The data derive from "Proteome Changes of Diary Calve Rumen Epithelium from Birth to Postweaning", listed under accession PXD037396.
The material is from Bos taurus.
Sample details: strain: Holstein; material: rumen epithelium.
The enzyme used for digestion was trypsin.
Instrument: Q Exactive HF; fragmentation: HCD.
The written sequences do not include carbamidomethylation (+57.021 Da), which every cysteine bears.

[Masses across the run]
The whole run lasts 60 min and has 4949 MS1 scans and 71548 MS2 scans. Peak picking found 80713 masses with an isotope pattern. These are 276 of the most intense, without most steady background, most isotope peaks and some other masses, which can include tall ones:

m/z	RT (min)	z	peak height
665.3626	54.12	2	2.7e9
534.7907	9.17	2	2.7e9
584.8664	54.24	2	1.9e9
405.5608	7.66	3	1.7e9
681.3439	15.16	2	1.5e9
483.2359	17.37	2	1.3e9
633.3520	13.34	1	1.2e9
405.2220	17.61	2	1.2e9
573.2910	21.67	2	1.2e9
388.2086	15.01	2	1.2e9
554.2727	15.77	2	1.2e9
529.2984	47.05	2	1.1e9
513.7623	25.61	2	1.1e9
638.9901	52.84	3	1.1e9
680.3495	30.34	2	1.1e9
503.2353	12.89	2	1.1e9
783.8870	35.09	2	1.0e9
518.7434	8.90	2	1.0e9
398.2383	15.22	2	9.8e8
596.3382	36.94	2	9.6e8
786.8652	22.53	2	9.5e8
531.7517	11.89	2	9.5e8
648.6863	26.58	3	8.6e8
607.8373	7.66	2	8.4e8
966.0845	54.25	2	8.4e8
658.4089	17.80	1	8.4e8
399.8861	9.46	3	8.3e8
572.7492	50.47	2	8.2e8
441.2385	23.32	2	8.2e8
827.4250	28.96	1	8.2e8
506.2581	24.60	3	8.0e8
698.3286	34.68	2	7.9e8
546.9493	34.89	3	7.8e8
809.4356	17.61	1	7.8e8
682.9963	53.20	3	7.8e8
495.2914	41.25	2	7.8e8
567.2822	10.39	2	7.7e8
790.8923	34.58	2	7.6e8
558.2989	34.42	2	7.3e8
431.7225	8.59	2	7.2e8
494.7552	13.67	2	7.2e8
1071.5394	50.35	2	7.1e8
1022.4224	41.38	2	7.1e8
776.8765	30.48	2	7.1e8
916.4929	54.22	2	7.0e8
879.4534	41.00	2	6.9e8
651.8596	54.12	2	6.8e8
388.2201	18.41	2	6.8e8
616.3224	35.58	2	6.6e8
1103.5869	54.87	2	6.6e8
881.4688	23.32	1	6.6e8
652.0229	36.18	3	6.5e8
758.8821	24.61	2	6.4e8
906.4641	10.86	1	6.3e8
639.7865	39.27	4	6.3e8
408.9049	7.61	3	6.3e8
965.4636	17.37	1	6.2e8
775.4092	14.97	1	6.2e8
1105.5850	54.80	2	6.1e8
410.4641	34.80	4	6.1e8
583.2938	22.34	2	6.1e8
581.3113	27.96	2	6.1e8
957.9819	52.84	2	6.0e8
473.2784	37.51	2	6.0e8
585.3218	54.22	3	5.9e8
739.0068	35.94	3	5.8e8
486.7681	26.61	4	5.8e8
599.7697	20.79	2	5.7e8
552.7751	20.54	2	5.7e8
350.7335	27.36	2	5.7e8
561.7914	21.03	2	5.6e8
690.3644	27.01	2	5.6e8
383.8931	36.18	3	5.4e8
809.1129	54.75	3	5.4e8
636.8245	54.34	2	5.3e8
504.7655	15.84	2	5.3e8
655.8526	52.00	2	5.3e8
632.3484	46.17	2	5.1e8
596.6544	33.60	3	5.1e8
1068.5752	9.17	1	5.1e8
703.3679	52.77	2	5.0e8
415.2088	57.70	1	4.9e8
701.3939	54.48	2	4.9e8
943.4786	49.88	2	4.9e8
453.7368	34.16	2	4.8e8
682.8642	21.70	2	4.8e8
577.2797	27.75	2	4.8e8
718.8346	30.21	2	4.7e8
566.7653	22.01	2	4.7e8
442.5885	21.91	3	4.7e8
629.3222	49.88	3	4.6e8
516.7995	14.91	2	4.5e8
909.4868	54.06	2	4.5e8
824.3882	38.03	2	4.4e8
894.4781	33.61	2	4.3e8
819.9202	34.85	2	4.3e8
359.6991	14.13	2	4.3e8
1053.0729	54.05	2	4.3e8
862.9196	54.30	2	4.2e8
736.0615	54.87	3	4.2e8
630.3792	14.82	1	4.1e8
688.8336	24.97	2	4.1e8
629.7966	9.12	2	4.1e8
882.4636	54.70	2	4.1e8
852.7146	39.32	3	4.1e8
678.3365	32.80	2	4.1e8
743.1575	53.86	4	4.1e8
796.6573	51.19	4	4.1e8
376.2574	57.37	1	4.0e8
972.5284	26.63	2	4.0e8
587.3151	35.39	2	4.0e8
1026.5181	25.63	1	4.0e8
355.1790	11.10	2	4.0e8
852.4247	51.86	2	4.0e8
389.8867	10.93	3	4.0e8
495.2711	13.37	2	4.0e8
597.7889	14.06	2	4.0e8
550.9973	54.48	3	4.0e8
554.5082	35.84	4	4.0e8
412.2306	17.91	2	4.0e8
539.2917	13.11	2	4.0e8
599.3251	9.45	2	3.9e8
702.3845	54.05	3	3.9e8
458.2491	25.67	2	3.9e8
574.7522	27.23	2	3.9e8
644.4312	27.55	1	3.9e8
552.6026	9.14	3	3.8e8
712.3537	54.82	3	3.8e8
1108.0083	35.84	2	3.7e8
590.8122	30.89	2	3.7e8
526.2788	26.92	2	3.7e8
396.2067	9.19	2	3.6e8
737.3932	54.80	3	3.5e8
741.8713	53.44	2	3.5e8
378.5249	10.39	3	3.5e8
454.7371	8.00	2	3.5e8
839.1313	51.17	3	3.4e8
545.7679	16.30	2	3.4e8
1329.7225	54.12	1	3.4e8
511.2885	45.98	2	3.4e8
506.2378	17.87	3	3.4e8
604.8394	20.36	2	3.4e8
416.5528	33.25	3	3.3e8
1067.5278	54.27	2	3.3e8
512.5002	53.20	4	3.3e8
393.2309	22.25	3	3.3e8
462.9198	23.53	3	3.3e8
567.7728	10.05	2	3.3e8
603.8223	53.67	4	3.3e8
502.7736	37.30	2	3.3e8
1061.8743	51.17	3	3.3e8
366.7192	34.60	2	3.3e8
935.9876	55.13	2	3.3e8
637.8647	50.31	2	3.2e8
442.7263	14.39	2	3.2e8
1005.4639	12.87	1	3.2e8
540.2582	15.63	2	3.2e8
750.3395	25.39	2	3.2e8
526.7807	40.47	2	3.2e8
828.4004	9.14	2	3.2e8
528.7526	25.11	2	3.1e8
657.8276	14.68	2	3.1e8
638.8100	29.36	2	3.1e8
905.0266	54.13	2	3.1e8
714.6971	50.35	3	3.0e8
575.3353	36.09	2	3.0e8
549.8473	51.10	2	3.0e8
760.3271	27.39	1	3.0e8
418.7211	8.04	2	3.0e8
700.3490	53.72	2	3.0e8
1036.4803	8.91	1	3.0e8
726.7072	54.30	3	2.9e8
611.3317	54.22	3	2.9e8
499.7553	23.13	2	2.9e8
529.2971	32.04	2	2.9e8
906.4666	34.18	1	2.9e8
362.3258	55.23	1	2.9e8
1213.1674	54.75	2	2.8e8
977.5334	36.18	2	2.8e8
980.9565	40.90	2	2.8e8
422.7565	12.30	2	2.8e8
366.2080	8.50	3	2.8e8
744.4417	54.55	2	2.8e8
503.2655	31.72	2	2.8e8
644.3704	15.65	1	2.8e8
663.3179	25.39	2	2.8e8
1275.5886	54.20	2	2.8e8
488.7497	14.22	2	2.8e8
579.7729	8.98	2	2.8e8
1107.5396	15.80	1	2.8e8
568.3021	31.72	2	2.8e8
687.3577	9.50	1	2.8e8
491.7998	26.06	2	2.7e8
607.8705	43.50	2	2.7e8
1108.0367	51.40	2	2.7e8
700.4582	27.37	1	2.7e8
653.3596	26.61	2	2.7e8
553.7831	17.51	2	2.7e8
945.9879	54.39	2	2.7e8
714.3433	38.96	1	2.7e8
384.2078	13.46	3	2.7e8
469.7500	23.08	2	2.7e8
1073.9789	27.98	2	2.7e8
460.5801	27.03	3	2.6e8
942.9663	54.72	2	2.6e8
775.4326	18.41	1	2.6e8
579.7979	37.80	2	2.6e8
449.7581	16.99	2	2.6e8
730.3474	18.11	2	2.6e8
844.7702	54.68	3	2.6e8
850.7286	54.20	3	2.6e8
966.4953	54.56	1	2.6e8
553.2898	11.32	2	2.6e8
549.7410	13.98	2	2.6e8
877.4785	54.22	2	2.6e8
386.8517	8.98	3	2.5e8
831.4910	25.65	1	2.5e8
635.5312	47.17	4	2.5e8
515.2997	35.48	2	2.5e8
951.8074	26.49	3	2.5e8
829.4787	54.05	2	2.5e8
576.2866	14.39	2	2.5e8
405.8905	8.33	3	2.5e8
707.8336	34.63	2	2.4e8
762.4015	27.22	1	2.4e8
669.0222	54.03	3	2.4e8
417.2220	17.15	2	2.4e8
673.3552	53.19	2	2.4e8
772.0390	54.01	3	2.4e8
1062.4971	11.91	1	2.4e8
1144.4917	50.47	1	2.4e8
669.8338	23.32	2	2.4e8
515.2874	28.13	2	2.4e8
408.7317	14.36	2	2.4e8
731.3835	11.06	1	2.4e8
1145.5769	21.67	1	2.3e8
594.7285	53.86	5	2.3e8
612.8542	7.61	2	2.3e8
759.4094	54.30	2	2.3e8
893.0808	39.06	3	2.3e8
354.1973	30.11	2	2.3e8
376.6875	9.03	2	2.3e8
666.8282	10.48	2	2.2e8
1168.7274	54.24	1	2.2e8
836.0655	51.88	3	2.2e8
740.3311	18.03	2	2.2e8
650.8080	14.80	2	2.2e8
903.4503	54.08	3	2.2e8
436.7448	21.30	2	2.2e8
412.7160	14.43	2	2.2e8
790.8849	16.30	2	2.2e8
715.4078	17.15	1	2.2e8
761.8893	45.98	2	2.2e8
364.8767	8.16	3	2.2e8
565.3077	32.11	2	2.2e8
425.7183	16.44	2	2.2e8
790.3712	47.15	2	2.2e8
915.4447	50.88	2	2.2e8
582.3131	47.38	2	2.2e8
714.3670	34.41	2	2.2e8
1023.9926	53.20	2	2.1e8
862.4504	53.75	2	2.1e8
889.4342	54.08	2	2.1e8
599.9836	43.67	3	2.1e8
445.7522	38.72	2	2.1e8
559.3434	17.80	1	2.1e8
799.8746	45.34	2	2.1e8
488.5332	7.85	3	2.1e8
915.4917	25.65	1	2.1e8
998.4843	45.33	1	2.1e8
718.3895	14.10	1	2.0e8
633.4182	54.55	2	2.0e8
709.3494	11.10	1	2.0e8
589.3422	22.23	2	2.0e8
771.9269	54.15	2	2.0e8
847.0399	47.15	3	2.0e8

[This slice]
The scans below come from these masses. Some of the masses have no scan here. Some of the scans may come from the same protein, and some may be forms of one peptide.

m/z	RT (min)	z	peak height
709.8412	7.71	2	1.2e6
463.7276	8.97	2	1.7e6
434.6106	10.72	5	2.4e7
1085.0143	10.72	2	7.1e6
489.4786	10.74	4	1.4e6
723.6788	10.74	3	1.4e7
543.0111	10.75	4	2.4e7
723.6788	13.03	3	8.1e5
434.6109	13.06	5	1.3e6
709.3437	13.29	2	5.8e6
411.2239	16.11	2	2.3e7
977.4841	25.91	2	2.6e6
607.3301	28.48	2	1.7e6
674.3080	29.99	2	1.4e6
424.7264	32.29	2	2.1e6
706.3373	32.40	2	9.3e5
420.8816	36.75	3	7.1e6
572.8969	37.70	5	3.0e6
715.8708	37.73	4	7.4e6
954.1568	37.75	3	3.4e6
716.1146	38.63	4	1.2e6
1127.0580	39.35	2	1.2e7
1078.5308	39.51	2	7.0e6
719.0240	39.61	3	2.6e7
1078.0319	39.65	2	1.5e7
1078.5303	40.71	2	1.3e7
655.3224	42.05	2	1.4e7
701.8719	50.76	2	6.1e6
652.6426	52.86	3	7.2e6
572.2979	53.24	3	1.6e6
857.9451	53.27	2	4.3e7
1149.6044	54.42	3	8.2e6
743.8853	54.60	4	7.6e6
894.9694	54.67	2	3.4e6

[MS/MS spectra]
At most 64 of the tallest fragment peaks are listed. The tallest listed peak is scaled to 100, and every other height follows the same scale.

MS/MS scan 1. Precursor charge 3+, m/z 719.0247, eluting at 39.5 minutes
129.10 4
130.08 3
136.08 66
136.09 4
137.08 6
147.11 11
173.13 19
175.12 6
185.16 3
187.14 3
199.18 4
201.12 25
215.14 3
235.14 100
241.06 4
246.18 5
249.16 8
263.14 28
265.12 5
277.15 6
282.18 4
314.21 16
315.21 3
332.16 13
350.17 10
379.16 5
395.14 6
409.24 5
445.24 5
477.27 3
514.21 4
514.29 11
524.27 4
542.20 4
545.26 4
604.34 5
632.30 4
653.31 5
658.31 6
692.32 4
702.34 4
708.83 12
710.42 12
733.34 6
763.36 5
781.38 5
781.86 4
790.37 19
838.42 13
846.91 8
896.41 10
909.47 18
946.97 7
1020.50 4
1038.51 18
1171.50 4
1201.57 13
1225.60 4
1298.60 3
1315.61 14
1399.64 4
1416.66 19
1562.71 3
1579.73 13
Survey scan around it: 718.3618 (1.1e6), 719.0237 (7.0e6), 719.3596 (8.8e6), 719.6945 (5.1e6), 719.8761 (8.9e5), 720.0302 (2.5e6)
Peptide: YVSLIYTNYEAGKEDYVK [almost certain, 99%]
From: Glutathione S-transferase P (GSTP1, P28801)
Fragment matches:
- 147.11: y1
- 246.18: y2
- 409.24: y3
- 524.27: y4
- 653.31: y5
- 838.42: y7
- 909.47: y8
- 1038.51: y9
- 1201.57: y10
- 1315.61: y11
- 658.31: y11++
- 1416.66: y12
- 708.83: y12++
- 1579.73: y13
- 790.37: y13++
- 846.91: y14++
- 946.97: y16++
- 263.14: b2
- 350.17: b3
- 129.10: y1-H2O
- 130.08: y1-NH3
- 1020.50: y9-H2O
- 1298.60: y11-NH3
- 1399.64: y12-NH3
- 1562.71: y13-NH3
- 781.86: y13-NH3++
- 332.16: b3-H2O
- 445.24: b4-H2O
- 235.14: a2
- 173.13: internal SL-CO
- 201.12: internal SL
- 249.16: internal IY-CO
- 265.12: internal YT
- 277.15: internal IY
- 314.21: internal SLI
- 379.16: internal YTN
- 477.27: internal SLIY
- 136.08: imm(Y)

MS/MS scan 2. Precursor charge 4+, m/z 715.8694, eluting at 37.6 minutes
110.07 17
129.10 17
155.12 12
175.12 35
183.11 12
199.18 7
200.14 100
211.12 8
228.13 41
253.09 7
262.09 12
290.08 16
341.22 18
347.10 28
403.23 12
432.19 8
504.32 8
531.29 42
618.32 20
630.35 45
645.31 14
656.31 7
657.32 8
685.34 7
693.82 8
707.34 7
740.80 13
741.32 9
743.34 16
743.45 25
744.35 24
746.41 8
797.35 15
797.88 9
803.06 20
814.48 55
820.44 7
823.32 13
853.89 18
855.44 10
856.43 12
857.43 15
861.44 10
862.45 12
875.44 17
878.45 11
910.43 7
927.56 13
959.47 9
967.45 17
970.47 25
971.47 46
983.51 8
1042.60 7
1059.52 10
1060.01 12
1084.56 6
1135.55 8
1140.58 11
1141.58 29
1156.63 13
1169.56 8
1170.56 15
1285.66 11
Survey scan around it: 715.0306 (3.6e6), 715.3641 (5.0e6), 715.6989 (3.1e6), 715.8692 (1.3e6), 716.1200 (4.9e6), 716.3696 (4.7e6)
Peptide: NILIHDNYKPETHENDIALVQLDR [almost certain, 99%]
From: Transmembrane serine protease 11D (TMPRSS11D, F1N205)
Fragment matches:
- 175.12: y1
- 403.23: y3
- 531.29: y4
- 630.35: y5
- 743.45: y6
- 814.48: y7
- 927.56: y8
- 1042.60: y9
- 1156.63: y10
- 1285.66: y11
- 875.44: y15++
- 1135.55: y19++
- 803.06: y20+++
- 878.45: y22+++
- 228.13: b2
- 341.22: b3
- 820.44: b7
- 983.51: b8
- 967.45: b16++
- 645.31: b16+++
- 1059.52: b18++
- 200.14: a2
- 253.09: internal HD
- 110.07: imm(H)
Another precursor seems to contribute: CEGINISGNFYR/2 at m/z 715.33, with b2 290.08, b3 347.10, y5 656.31, y7 856.43, y8 970.47, y10 1140.58

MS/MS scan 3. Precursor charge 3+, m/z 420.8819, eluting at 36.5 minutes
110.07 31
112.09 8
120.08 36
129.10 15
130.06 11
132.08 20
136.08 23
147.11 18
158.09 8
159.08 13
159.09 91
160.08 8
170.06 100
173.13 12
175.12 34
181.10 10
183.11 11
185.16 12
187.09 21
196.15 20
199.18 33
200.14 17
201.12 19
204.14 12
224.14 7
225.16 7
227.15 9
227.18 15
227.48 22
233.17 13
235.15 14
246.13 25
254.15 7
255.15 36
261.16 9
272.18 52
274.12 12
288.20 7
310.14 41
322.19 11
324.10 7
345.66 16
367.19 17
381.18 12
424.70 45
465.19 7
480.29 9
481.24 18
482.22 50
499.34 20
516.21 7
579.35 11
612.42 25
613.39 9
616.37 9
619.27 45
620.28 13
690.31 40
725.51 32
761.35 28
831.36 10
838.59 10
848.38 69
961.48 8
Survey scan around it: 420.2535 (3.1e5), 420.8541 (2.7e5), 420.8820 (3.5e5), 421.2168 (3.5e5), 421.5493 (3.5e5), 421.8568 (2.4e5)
Peptide: WILSAAHCFR [almost certain, 99%]
From: Transmembrane serine protease 11D (TMPRSS11D, F1N205)
Fragment matches:
- 175.12: y1
- 322.19: y2
- 482.22: y3
- 619.27: y4
- 310.14: y4++
- 690.31: y5
- 345.66: y5++
- 761.35: y6
- 381.18: y6++
- 848.38: y7
- 424.70: y7++
- 961.48: y8
- 481.24: y8++
- 158.09: y1-NH3
- 465.19: y3-NH3
- 831.36: y7-NH3
- 272.18: a2
- 159.08: internal SA
- 173.13: internal LS-CO
- 183.11: internal LS-H2O
- 199.18: internal IL-CO
- 201.12: internal LS
- 227.18: internal IL
- 110.07: imm(H)
- 112.09: imm(R-NH3)
- 120.08: imm(F)
- 159.09: imm(W)

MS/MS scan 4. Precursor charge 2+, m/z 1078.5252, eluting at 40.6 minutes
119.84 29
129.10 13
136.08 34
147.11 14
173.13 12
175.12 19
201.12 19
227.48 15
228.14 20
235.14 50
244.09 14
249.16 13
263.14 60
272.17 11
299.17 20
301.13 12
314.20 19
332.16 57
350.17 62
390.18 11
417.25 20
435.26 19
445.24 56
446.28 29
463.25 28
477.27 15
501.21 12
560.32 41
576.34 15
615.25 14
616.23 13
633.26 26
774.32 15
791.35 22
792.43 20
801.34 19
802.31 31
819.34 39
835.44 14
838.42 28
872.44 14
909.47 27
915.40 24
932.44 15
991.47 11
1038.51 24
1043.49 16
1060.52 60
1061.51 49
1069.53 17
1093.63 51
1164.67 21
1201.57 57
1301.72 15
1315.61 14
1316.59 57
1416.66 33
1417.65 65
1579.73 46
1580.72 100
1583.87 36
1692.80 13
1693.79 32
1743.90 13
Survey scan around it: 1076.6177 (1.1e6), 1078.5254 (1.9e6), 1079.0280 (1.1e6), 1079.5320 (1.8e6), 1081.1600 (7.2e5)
Against scan 1, this peptide measures about 0.98 Da heavier. Shared peaks include scan 1's b2, b3, y1, y7, y8, y9 and y10. Moved by the same mass: scan 1's y11 to 1316.59, y12 to 1417.65, y13 to 1580.72.
Peptide: YVSLIYTN[Deamidated]YEAGKEDYVK [highly likely, 95%]
From: Glutathione S-transferase P (GSTP1, P28801)
Fragment matches:
- 147.11: y1
- 838.42: y7
- 909.47: y8
- 1038.51: y9
- 1201.57: y10
- 1316.59: y11
- 1417.65: y12
- 1580.72: y13
- 1693.79: y14
- 263.14: b2
- 350.17: b3
- 463.25: b4
- 576.34: b5
- 129.10: y1-H2O
- 332.16: b3-H2O
- 445.24: b4-H2O
- 235.14: a2
- 435.26: a4
- 1069.53: parent-H2O++
- 173.13: internal SL-CO
- 201.12: internal SL
- 477.27: internal SLIY
- 136.08: imm(Y)

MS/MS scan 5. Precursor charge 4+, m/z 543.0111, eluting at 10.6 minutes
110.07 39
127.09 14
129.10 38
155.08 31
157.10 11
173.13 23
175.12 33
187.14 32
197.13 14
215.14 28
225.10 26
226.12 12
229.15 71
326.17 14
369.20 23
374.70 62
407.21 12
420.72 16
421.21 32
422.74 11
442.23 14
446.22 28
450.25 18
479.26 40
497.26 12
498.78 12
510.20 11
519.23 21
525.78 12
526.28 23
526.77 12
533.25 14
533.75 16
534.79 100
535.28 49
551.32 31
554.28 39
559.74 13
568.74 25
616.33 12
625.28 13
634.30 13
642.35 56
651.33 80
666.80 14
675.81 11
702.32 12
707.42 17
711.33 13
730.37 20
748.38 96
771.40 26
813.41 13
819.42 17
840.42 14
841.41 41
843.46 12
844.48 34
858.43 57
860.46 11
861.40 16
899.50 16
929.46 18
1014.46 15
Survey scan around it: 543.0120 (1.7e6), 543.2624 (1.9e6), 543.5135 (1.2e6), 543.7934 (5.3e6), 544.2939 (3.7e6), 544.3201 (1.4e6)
Peptide: LTVASHEEMHNTAPPGQGHR [highly likely, 90%]
From: Protein S100-A9 (S100A9, P28783)
Fragment matches:
- 175.12: y1
- 369.20: y3
- 554.28: y5
- 651.33: y6
- 326.17: y6++
- 748.38: y7
- 374.70: y7++
- 819.42: y8
- 215.14: b2
- 625.28: b11++
- 675.81: b12++
- 711.33: b13++
- 634.30: y6-NH3
- 197.13: b2-H2O
- 666.80: b12-H2O++
- 702.32: b13-H2O++
- 187.14: a2
- 110.07: imm(H)

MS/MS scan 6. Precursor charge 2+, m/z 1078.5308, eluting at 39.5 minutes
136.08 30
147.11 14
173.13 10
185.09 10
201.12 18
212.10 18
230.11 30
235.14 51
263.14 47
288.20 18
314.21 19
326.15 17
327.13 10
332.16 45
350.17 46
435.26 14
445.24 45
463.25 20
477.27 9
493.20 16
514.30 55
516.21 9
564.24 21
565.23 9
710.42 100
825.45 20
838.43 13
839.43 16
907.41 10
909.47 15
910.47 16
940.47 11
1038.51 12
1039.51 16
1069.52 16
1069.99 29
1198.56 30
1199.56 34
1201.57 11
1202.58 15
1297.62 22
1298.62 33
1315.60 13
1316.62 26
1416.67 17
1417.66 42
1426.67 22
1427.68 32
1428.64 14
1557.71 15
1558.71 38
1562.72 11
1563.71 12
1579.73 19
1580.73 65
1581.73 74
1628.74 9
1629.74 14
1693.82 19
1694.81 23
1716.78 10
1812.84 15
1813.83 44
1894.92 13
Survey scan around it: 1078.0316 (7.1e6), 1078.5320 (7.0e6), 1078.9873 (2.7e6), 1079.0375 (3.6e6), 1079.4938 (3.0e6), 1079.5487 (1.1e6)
Peptide: YVSLIYTNYEAGKEDYVK selected as M+1 [about even, 50%] / YVSLIYTN[Deamidated]YEAGKEDYVK [about even, 40%]
The extra dalton could be deamidation or an isotope peak.
From: Glutathione S-transferase P (GSTP1, P28801)
Fragment matches for the leading candidate:
- 147.11: y1
- 838.43: y7
- 909.47: y8
- 1038.51: y9
- 1201.57: y10
- 1416.67: y12
- 1579.73: y13
- 263.14: b2
- 350.17: b3
- 463.25: b4
- 332.16: b3-H2O
- 445.24: b4-H2O
- 235.14: a2
- 435.26: a4
- 1069.52: parent-NH3++
- 314.21: internal SLI
- 477.27: internal SLIY
- 136.08: imm(Y)
- 839.43: y7 iso1
- 910.47: y8 iso1
- 1039.51: y9 iso1
- 1202.58: y10 iso1
- 1580.73: y13 iso1
- 1581.73: y13 iso2

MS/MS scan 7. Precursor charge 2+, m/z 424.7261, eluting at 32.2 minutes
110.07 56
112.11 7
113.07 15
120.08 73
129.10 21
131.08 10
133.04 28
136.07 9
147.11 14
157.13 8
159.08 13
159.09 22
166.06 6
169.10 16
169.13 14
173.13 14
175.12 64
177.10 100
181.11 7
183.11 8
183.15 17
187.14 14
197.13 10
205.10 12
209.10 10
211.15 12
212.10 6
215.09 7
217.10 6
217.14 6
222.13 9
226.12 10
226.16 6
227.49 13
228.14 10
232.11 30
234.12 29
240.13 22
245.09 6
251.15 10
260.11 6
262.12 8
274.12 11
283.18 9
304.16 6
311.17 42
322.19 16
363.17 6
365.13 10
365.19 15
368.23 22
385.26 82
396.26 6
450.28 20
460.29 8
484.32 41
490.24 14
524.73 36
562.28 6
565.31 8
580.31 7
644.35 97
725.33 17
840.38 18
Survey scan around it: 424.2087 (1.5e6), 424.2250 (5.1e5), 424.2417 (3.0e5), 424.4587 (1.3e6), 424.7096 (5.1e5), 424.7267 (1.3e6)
Peptide: GFCVPIR [highly likely, 90%]
From: Beta-defensin 6 (DEFB6, P46164) (or a close relative)
Fragment matches:
- 175.12: y1
- 385.26: y3
- 484.32: y4
- 644.35: y5
- 205.10: b2
- 365.13: b3
- 368.23: y3-NH3
- 177.10: a2
- 120.08: imm(F)
- 133.04: imm(C(cam))

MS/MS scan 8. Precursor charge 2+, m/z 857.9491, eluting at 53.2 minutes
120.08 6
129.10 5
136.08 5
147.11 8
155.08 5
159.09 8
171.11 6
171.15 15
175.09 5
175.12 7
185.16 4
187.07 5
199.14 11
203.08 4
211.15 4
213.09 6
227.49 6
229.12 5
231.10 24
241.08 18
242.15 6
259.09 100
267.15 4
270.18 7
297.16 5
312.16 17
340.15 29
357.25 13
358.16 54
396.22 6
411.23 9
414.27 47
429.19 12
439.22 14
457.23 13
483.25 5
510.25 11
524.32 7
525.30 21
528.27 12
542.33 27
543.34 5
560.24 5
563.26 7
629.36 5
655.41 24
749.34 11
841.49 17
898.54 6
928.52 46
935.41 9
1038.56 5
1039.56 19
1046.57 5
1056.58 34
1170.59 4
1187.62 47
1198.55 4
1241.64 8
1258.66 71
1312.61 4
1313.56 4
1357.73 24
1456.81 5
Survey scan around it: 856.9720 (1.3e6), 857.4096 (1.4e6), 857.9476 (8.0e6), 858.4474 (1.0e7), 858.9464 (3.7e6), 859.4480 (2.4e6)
Peptide: EEVVAMQSWLQGPLK [almost certain, 99%]
From: Glutathione S-transferase P (GSTP1, P28801)
Fragment matches:
- 147.11: y1
- 357.25: y3
- 414.27: y4
- 542.33: y5
- 655.41: y6
- 841.49: y7
- 928.52: y8
- 1056.58: y9
- 1187.62: y10
- 1258.66: y11
- 1357.73: y12
- 1456.81: y13
- 259.09: b2
- 358.16: b3
- 457.23: b4
- 528.27: b5
- 129.10: y1-H2O
- 525.30: y5-NH3
- 1039.56: y9-NH3
- 1170.59: y10-NH3
- 1241.64: y11-NH3
- 241.08: b2-H2O
- 340.15: b3-H2O
- 439.22: b4-H2O
- 510.25: b5-H2O
- 231.10: a2
- 155.08: internal GP
- 171.11: internal VA
- 171.15: internal VV-CO
- 175.09: internal AM-CO
- 199.14: internal VV
- 203.08: internal AM
- 211.15: internal PL
- 270.18: internal VVA
- 396.22: internal LQGP
- 159.09: imm(W)

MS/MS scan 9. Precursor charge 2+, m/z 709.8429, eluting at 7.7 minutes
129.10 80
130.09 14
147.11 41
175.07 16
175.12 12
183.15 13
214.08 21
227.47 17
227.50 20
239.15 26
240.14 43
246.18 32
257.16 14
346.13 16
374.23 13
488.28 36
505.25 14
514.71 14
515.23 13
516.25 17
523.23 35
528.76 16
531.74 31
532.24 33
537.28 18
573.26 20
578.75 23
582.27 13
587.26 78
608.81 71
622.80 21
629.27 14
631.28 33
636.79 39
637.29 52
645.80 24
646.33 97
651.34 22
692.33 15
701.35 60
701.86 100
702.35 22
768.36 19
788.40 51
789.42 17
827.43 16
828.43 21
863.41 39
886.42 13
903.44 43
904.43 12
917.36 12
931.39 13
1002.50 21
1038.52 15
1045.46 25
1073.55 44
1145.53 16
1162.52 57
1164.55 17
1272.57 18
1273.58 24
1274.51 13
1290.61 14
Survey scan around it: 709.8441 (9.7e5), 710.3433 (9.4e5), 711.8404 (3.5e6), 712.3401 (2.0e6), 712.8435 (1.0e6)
Peptide: KQCVDHYNQVK [almost certain, 99%]
From: NADH dehydrogenase [ubiquinone] 1 alpha subcomplex subunit 10, mitochondrial (NDUFA10, P34942)
Fragment matches:
- 147.11: y1
- 246.18: y2
- 488.28: y4
- 651.34: y5
- 788.40: y6
- 903.44: y7
- 1002.50: y8
- 1162.52: y9
- 1290.61: y10
- 645.80: y10++
- 257.16: b2
- 516.25: b4
- 631.28: b5
- 768.36: b6
- 931.39: b7
- 1045.46: b8
- 523.23: b8++
- 587.26: b9++
- 1272.57: b10
- 636.79: b10++
- 129.10: y1-H2O
- 130.09: y1-NH3
- 886.42: y7-NH3
- 573.26: y9-NH3++
- 1273.58: y10-NH3
- 637.29: y10-NH3++
- 239.15: b2-H2O
- 240.14: b2-NH3
- 514.71: b8-NH3++
- 578.75: b9-NH3++
- 515.23: internal VDHY

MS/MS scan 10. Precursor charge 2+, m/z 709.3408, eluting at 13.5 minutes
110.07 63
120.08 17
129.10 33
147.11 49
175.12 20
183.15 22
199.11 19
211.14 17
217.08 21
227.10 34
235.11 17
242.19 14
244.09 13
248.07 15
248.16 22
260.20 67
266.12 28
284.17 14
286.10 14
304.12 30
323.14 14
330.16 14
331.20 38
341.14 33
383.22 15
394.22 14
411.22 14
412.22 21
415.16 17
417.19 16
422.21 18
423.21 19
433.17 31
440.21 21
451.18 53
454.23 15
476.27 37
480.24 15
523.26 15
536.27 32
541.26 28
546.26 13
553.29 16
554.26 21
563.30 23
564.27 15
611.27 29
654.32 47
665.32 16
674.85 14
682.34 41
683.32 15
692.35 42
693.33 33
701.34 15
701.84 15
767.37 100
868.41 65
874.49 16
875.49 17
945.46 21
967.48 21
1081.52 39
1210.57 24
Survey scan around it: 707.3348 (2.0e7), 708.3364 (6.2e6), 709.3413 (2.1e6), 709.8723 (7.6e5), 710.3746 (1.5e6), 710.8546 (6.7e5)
Peptide: not identified

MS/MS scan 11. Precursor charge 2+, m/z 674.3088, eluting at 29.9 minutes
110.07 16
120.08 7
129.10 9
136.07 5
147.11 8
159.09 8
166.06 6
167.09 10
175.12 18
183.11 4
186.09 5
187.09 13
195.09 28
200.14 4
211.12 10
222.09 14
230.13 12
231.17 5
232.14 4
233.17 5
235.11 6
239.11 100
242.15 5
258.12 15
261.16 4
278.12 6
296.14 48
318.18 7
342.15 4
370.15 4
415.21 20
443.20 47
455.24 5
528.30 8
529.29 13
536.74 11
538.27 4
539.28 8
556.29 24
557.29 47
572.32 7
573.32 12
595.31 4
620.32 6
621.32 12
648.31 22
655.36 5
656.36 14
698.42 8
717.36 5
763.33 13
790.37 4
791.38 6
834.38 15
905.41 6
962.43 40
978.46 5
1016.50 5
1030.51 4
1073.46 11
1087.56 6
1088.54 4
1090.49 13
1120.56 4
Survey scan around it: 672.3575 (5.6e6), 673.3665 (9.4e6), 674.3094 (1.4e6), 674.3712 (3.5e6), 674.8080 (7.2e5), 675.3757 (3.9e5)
Peptide: AWQGAADGGLMDR [almost certain, 99%]
From: Scaffold attachment factor B (SAFB, A0AAF6DM79)
Fragment matches:
- 175.12: y1
- 648.31: y6
- 763.33: y7
- 834.38: y8
- 905.41: y9
- 962.43: y10
- 1090.49: y11
- 258.12: b2
- 443.20: b4
- 1073.46: y11-NH3
- 536.74: y11-H2O++
- 230.13: a2
- 415.21: a4
- 159.09: imm(W)

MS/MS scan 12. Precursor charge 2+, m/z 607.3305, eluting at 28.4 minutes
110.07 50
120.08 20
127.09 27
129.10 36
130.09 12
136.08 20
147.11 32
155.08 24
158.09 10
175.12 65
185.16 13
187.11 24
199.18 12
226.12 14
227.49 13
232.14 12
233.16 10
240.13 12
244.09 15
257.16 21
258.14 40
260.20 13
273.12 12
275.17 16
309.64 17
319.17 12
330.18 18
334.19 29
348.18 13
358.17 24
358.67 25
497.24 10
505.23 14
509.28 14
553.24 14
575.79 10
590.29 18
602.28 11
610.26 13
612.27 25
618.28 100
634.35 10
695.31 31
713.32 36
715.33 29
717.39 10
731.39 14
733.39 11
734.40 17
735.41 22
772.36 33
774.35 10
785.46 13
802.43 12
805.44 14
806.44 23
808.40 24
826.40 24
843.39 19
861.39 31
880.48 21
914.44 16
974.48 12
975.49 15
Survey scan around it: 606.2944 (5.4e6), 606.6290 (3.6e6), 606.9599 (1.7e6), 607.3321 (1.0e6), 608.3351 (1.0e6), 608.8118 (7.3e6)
Peptide: [Delta:H(2)C(2)]-LGHYDTLIQK [highly likely, 85%]
From: Protein S100-A9 (S100A9, P28783)
Fragment matches:
- 147.11: y1
- 275.17: y2
- 880.48: y7
- 509.28: y8++
- 334.19: b3
- 497.24: b4
- 612.27: b5
- 713.32: b6
- 826.40: b7
- 129.10: y1-H2O
- 130.09: y1-NH3
- 257.16: y2-H2O
- 258.14: y2-NH3
- 695.31: b6-H2O
- 808.40: b7-H2O
- 110.07: imm(H)
- 136.08: imm(Y)

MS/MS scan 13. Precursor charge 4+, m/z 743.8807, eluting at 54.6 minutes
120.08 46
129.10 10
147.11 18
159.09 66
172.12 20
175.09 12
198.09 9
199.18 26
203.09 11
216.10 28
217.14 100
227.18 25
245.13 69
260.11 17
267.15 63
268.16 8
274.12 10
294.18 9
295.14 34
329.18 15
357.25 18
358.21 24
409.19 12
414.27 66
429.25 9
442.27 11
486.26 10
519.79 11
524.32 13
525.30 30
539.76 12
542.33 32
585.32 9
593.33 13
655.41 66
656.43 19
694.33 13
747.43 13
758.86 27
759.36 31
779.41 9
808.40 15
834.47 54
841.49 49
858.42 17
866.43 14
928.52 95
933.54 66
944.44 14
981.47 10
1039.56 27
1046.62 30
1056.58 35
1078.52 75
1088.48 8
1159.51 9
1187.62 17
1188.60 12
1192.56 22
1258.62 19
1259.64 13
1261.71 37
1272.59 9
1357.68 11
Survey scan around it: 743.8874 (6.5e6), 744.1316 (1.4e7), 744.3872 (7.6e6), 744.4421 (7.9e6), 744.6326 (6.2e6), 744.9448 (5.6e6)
Compared with scan 8, the neutral mass is about 1257.61 Da heavier. The peaks in common include that scan's y3, y4, y5, y6, y7, y8, y9 and y10.
Peptide: MLLADQGQSWKEEVVAMQSWLQGPLK [almost certain, 99%]
From: Glutathione S-transferase P (GSTP1, P28801)
Fragment matches:
- 147.11: y1
- 357.25: y3
- 414.27: y4
- 542.33: y5
- 655.41: y6
- 841.49: y7
- 928.52: y8
- 1056.58: y9
- 1187.62: y10
- 245.13: b2
- 358.21: b3
- 429.25: b4
- 944.44: b9
- 1258.62: b11
- 694.33: b12++
- 758.86: b13++
- 808.40: b14++
- 129.10: y1-H2O
- 525.30: y5-NH3
- 1039.56: y9-NH3
- 519.79: y9-H2O++
- 217.14: a2
- 175.09: internal AM-CO
- 198.09: internal QS-H2O
- 203.09: internal AM
- 216.10: internal QS
- 260.11: internal MQ
- 274.12: internal SW
- 486.26: internal KEEV
- 159.09: imm(W)
- 759.36: b13++ iso1
Another precursor seems to contribute: LISQIVSSITASLR/2 at m/z 744.44, with b2 227.18, b4 442.27, y7 747.43, y8 834.47, y9 933.54, y10 1046.62, y12 1261.71

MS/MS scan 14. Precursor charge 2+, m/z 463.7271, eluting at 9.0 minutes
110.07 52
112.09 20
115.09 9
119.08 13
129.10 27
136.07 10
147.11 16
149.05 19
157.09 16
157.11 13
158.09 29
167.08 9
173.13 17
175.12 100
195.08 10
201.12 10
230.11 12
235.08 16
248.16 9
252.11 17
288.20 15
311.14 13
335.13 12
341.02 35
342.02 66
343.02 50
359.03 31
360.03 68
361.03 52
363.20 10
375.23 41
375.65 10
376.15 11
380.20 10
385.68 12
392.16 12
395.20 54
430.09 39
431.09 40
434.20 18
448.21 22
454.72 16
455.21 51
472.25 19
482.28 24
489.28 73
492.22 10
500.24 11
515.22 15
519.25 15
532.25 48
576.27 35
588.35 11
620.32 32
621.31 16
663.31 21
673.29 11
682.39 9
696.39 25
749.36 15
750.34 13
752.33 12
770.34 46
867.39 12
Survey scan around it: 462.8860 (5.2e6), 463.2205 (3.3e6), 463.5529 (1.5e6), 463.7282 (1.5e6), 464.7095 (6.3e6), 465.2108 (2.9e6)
Peptide: RPYDYGR [almost certain, 98%]
From: Scaffold attachment factor B (SAFB, A0AAF6DM79)
Fragment matches:
- 175.12: y1
- 395.20: y3
- 673.29: y5
- 770.34: y6
- 385.68: y6++
- 532.25: b4
- 752.33: b6
- 157.11: y1-H2O
- 158.09: y1-NH3
- 492.22: y4-H2O
- 515.22: b4-NH3
- 454.72: parent-H2O++
- 455.21: parent-NH3++
- 376.15: internal PYD
- 112.09: imm(R-NH3)
- 136.07: imm(Y)
Another precursor seems to contribute: KNHEEEMNSLR/3 at m/z 462.89, with y2 288.20, y3 375.23, y4 489.28, y5 620.32, y6 749.36

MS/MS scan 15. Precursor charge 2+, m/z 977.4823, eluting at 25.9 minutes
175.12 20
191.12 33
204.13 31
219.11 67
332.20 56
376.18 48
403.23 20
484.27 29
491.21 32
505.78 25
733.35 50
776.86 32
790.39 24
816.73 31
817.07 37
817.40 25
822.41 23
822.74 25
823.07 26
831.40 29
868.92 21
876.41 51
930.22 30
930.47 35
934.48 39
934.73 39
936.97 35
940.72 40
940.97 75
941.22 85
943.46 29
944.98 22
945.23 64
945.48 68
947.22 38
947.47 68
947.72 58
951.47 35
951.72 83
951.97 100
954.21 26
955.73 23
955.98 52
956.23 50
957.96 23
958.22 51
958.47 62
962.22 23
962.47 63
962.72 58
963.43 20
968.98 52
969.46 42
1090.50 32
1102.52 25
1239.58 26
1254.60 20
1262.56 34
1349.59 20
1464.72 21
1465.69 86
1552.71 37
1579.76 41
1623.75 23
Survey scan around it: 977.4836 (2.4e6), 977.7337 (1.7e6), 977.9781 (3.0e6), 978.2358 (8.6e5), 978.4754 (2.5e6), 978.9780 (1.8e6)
Peptide: AFLASPEHMNRPIN[Deamidated]GNGK [about even, 60%]
From: Glutathione S-transferase P (GSTP1, P28801), if the peptide is right
Fragment matches:
- 204.13: y2
- 219.11: b2
- 332.20: b3
- 403.23: b4
- 1254.60: b11
- 1464.72: b13
- 1579.76: b14
- 790.39: b14++
- 191.12: a2
- 968.98: parent-NH3++

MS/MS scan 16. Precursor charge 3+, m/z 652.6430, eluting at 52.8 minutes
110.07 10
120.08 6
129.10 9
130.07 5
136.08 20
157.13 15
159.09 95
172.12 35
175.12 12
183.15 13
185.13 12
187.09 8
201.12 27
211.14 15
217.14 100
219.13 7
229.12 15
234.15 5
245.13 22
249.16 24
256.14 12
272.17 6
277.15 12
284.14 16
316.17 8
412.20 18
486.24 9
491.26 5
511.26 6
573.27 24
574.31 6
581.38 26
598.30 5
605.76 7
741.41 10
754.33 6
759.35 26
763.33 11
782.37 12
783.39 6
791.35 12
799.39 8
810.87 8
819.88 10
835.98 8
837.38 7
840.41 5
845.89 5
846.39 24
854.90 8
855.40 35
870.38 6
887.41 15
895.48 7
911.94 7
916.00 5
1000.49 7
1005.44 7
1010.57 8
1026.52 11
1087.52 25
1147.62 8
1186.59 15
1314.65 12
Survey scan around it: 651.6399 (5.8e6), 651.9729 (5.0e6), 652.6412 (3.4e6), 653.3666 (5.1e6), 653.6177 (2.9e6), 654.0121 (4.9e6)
Peptide: GDWPWQVSLQWSSSHR [almost certain, 99%]
From: Transmembrane serine protease 11D (TMPRSS11D, F1N205)
Fragment matches:
- 175.12: y1
- 486.24: y4
- 573.27: y5
- 759.35: y6
- 887.41: y7
- 1000.49: y8
- 1087.52: y9
- 1186.59: y10
- 1314.65: y11
- 799.39: y13++
- 870.38: y7-NH3
- 412.20: internal PWQ
- 511.26: internal PWQV
- 598.30: internal PWQVS
- 110.07: imm(H)
- 159.09: imm(W)

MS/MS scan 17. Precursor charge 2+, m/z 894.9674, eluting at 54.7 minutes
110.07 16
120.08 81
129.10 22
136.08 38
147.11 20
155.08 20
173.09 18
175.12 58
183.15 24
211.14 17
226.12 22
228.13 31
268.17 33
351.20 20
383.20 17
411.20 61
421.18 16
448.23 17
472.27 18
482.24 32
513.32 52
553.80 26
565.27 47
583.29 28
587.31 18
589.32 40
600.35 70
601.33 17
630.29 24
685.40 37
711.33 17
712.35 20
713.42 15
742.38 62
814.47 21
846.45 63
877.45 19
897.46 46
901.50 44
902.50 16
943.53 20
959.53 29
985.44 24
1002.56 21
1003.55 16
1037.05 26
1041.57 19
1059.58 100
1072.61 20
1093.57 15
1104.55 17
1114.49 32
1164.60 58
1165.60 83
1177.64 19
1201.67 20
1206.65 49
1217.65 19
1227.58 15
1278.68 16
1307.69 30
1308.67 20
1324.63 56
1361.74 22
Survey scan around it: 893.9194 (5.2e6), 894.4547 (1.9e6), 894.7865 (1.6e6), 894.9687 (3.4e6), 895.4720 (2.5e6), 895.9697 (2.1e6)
Peptide: [Gln->pyro-Glu]-QWIATFGTSTISPQLR [almost certain, 99%]
From: Transmembrane serine protease 11D (TMPRSS11D, F1N205)
Fragment matches:
- 175.12: y1
- 513.32: y4
- 600.35: y5
- 814.47: y7
- 901.50: y8
- 1002.56: y9
- 1059.58: y10
- 1206.65: y11
- 1307.69: y12
- 411.20: b3
- 482.24: b4
- 583.29: b5
- 1041.57: y10-H2O
- 565.27: b5-H2O
- 712.35: b6-H2O
- 383.20: a3
- 120.08: imm(F)

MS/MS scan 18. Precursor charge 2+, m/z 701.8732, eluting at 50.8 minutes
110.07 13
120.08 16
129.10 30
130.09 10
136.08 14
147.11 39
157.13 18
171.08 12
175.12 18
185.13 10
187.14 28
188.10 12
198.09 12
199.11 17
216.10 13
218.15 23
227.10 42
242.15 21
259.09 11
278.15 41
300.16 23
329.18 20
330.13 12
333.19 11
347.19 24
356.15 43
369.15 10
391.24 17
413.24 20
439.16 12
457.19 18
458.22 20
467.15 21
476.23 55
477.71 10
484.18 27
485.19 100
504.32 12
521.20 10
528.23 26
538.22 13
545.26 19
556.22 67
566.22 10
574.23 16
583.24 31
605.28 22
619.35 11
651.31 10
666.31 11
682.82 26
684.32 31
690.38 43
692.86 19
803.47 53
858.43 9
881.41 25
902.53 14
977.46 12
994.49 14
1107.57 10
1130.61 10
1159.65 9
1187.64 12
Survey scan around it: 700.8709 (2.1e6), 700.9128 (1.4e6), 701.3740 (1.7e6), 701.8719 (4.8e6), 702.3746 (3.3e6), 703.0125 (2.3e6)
Peptide: QSGNNVIADIIMK [almost certain, 99%]
From: Transmembrane serine protease 11D (TMPRSS11D, F1N205)
Fragment matches:
- 147.11: y1
- 278.15: y2
- 391.24: y3
- 504.32: y4
- 619.35: y5
- 690.38: y6
- 803.47: y7
- 902.53: y8
- 1130.61: y10
- 1187.64: y11
- 216.10: b2
- 129.10: y1-H2O
- 130.09: y1-NH3
- 198.09: b2-H2O
- 369.15: b4-H2O
- 484.18: b5-NH3
- 583.24: b6-NH3
- 881.41: b9-H2O
- 994.49: b10-H2O
- 1107.57: b11-H2O
- 188.10: a2
- 692.86: parent-H2O++
- 300.16: internal IAD
- 413.24: internal IADI

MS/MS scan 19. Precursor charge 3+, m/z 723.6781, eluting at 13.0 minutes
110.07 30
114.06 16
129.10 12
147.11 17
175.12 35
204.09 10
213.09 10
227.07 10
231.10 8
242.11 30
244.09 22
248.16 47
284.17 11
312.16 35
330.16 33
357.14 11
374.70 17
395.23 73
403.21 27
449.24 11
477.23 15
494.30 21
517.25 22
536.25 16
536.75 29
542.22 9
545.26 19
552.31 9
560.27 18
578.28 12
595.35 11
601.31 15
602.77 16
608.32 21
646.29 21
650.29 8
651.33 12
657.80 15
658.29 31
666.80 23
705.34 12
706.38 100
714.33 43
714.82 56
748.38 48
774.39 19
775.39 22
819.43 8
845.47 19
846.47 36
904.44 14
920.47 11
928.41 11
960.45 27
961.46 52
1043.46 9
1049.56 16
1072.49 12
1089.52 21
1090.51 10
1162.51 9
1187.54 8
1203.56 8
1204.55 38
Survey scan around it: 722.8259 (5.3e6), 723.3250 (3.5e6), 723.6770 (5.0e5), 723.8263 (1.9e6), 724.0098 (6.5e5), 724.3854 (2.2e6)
The same neutral mass as scan 5, at another charge, but 2 min later. Shared peaks include that scan's y1, y6, y7 and y7++.
Peptide: LTVASHEEMHNTAPPGQGHR [highly likely, 90%]
From: Protein S100-A9 (S100A9, P28783)
Fragment matches:
- 175.12: y1
- 651.33: y6
- 748.38: y7
- 374.70: y7++
- 920.47: y9
- 928.41: y17++
- 666.80: b12-H2O++
- 110.07: imm(H)

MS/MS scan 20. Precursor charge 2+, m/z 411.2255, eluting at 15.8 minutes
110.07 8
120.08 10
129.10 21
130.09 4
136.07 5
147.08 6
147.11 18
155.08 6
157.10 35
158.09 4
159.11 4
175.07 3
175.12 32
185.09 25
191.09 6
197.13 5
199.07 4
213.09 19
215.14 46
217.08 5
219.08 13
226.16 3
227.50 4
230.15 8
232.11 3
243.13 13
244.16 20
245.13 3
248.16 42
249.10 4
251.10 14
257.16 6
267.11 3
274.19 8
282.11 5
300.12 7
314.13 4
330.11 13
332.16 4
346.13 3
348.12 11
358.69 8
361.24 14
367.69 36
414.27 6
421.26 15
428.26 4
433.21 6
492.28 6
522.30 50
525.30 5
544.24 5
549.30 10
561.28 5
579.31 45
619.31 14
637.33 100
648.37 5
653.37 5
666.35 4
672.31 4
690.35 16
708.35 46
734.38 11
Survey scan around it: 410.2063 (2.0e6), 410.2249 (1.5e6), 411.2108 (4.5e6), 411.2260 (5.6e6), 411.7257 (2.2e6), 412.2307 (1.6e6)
Peptide: IESMITK [almost certain, 98%]
From: Transmembrane serine protease 11D (TMPRSS11D, F1N205)
Fragment matches:
- 147.11: y1
- 248.16: y2
- 361.24: y3
- 492.28: y4
- 579.31: y5
- 708.35: y6
- 243.13: b2
- 129.10: y1-H2O
- 130.09: y1-NH3
- 230.15: y2-H2O
- 690.35: y6-H2O
- 215.14: a2
- 330.11: internal ESM-H2O
- 332.16: internal SMI
- 348.12: internal ESM
- 433.21: internal SMIT

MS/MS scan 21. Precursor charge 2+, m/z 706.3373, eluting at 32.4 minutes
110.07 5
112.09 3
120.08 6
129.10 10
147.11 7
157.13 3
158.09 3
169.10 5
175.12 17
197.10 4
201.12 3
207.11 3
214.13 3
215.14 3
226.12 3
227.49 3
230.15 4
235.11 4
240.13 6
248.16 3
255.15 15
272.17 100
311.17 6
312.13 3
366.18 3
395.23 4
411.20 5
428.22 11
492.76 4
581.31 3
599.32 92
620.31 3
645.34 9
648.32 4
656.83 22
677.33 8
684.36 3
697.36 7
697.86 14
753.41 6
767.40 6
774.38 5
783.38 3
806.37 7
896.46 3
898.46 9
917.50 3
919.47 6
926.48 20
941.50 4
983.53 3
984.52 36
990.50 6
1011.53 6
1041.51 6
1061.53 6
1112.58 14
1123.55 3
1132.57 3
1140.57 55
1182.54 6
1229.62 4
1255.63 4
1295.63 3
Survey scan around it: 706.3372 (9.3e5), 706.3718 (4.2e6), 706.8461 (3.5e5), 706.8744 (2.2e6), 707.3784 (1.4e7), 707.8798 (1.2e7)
Peptide: TKEEVDEWFTK [highly likely, 90%]
From: mRNA turnover protein 4 homolog (MRTO4, A4FV84)
Fragment matches:
- 147.11: y1
- 248.16: y2
- 395.23: y3
- 581.31: y4
- 1182.54: y9
- 230.15: b2
- 129.10: y1-H2O
- 120.08: imm(F)

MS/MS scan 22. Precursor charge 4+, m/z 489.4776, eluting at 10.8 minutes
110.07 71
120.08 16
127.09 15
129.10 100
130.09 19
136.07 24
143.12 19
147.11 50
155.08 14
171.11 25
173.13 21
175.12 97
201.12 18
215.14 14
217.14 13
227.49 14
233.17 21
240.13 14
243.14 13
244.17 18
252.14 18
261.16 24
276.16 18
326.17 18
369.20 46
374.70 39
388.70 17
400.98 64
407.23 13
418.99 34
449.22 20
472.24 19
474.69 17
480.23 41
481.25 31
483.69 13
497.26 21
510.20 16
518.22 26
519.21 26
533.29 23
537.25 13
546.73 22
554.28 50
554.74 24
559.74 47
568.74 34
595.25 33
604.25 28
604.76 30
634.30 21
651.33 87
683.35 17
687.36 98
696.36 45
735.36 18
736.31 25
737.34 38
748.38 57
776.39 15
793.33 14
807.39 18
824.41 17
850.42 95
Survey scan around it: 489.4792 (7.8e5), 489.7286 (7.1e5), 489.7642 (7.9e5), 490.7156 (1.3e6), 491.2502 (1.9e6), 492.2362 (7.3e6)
Relative to scan 19, this peptide measures about 214.13 Da lighter. Recurring here: scan 19's y1, y6, y7 and y7++.
Peptide: VASHEEMHNTAPPGQGHR [almost certain, 99%]
From: Protein S100-A9 (S100A9, P28783)
Fragment matches:
- 175.12: y1
- 369.20: y3
- 497.26: y4
- 554.28: y5
- 651.33: y6
- 326.17: y6++
- 748.38: y7
- 374.70: y7++
- 171.11: b2
- 518.22: b9++
- 568.74: b10++
- 604.25: b11++
- 480.23: y4-NH3
- 537.25: y5-NH3
- 634.30: y6-NH3
- 240.13: b3-H2O
- 559.74: b10-H2O++
- 595.25: b11-H2O++
- 143.12: a2
- 110.07: imm(H)

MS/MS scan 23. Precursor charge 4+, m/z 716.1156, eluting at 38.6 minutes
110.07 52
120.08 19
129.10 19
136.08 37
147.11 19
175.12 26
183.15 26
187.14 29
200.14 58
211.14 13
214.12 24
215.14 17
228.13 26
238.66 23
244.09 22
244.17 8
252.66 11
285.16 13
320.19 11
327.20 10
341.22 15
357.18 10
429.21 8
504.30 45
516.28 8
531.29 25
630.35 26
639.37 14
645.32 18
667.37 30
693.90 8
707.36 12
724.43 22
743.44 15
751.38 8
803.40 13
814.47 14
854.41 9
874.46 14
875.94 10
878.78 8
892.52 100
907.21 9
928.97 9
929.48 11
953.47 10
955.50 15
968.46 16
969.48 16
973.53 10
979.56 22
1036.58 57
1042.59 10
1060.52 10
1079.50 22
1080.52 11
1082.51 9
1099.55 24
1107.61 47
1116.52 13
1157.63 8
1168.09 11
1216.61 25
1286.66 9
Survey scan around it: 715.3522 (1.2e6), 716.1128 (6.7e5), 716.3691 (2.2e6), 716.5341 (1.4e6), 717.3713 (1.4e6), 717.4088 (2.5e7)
Compared with scan 2, the neutral mass is about 0.98 Da heavier. Shared peaks include that scan's b2, b3, y1, y4, y5, y6, y7 and y9. Shifted by that mass, divided by the ion's charge: that scan's y10 to 1157.63, y11 to 1286.66, y15++ to 875.94, y20+++ to 803.40, y22+++ to 878.78.
Peptide: NILIHDNYKPETHEN[Deamidated]DIALVQLDR [almost certain, 98%]
From: Transmembrane serine protease 11D (TMPRSS11D, F1N205)
Fragment matches:
- 175.12: y1
- 531.29: y4
- 630.35: y5
- 743.44: y6
- 814.47: y7
- 1042.59: y9
- 1157.63: y10
- 1286.66: y11
- 875.94: y15++
- 803.40: y20+++
- 878.78: y22+++
- 228.13: b2
- 341.22: b3
- 200.14: a2
- 357.18: internal QLD
- 110.07: imm(H)
- 136.08: imm(Y)

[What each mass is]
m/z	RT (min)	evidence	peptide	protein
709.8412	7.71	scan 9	KQCVDHYNQVK	NDUFA10
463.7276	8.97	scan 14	RPYDYGR	SAFB
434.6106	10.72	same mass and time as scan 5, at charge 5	LTVASHEEMHNTAPPGQGHR	S100A9
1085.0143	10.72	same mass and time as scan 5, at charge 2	LTVASHEEMHNTAPPGQGHR	S100A9
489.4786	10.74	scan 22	VASHEEMHNTAPPGQGHR	S100A9
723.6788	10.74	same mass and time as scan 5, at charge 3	LTVASHEEMHNTAPPGQGHR	S100A9
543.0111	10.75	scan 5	LTVASHEEMHNTAPPGQGHR	S100A9
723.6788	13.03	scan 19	LTVASHEEMHNTAPPGQGHR	S100A9
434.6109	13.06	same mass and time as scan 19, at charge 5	LTVASHEEMHNTAPPGQGHR	S100A9
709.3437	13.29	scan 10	unknown	-
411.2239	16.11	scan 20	IESMITK	TMPRSS11D
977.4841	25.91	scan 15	AFLASPEHMNRPIN[Deamidated]GNGK (uncertain)	GSTP1, if the peptide is right
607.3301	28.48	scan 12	[Delta:H(2)C(2)]-LGHYDTLIQK	S100A9
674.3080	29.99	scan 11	AWQGAADGGLMDR	SAFB
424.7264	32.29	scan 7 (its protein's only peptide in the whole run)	GFCVPIR	DEFB6 (or a close relative) (rests on one peptide)
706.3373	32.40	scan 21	TKEEVDEWFTK	MRTO4
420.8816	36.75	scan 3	WILSAAHCFR	TMPRSS11D
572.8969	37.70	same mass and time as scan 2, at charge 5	NILIHDNYKPETHENDIALVQLDR	TMPRSS11D
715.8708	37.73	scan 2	NILIHDNYKPETHENDIALVQLDR	TMPRSS11D
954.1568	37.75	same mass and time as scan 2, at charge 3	NILIHDNYKPETHENDIALVQLDR	TMPRSS11D
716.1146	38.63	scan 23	NILIHDNYKPETHEN[Deamidated]DIALVQLDR	TMPRSS11D
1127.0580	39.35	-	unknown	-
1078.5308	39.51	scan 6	YVSLIYTNYEAGKEDYVK selected as M+1 (uncertain)	GSTP1
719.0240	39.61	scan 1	YVSLIYTNYEAGKEDYVK	GSTP1
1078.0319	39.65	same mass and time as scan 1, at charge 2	YVSLIYTNYEAGKEDYVK	GSTP1
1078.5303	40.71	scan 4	YVSLIYTN[Deamidated]YEAGKEDYVK	GSTP1
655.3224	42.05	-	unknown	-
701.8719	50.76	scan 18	QSGNNVIADIIMK	TMPRSS11D
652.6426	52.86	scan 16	GDWPWQVSLQWSSSHR	TMPRSS11D
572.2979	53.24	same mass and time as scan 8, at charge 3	EEVVAMQSWLQGPLK	GSTP1
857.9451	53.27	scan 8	EEVVAMQSWLQGPLK	GSTP1
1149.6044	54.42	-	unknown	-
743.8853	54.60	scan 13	MLLADQGQSWKEEVVAMQSWLQGPLK	GSTP1
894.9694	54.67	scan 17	[Gln->pyro-Glu]-QWIATFGTSTISPQLR	TMPRSS11D

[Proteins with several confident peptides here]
- Scans 1, 4, 6, 8 and 13: 3 peptides of Glutathione S-transferase P (GSTP1, P28801). These scans cover residues 20-45 and 104-121 of its 210 residues. Scan 15 may belong here too.
- Scans 2, 3, 16, 17, 18, 20 and 23: 6 peptides of Transmembrane serine protease 11D (TMPRSS11D, F1N205). These scans cover residues 80-86, 107-119, 195-210, 220-229, 236-251 and 256-279 of its 443 residues.
- Scans 5, 12, 19 and 22: 3 peptides of Protein S100-A9 (S100A9, P28783). These scans cover residues 26-35 and 86-105 of its 156 residues.
- Scans 11 and 14: 2 peptides of Scaffold attachment factor B (SAFB, A0AAF6DM79). These scans cover residues 769-775 and 892-904 of its 961 residues.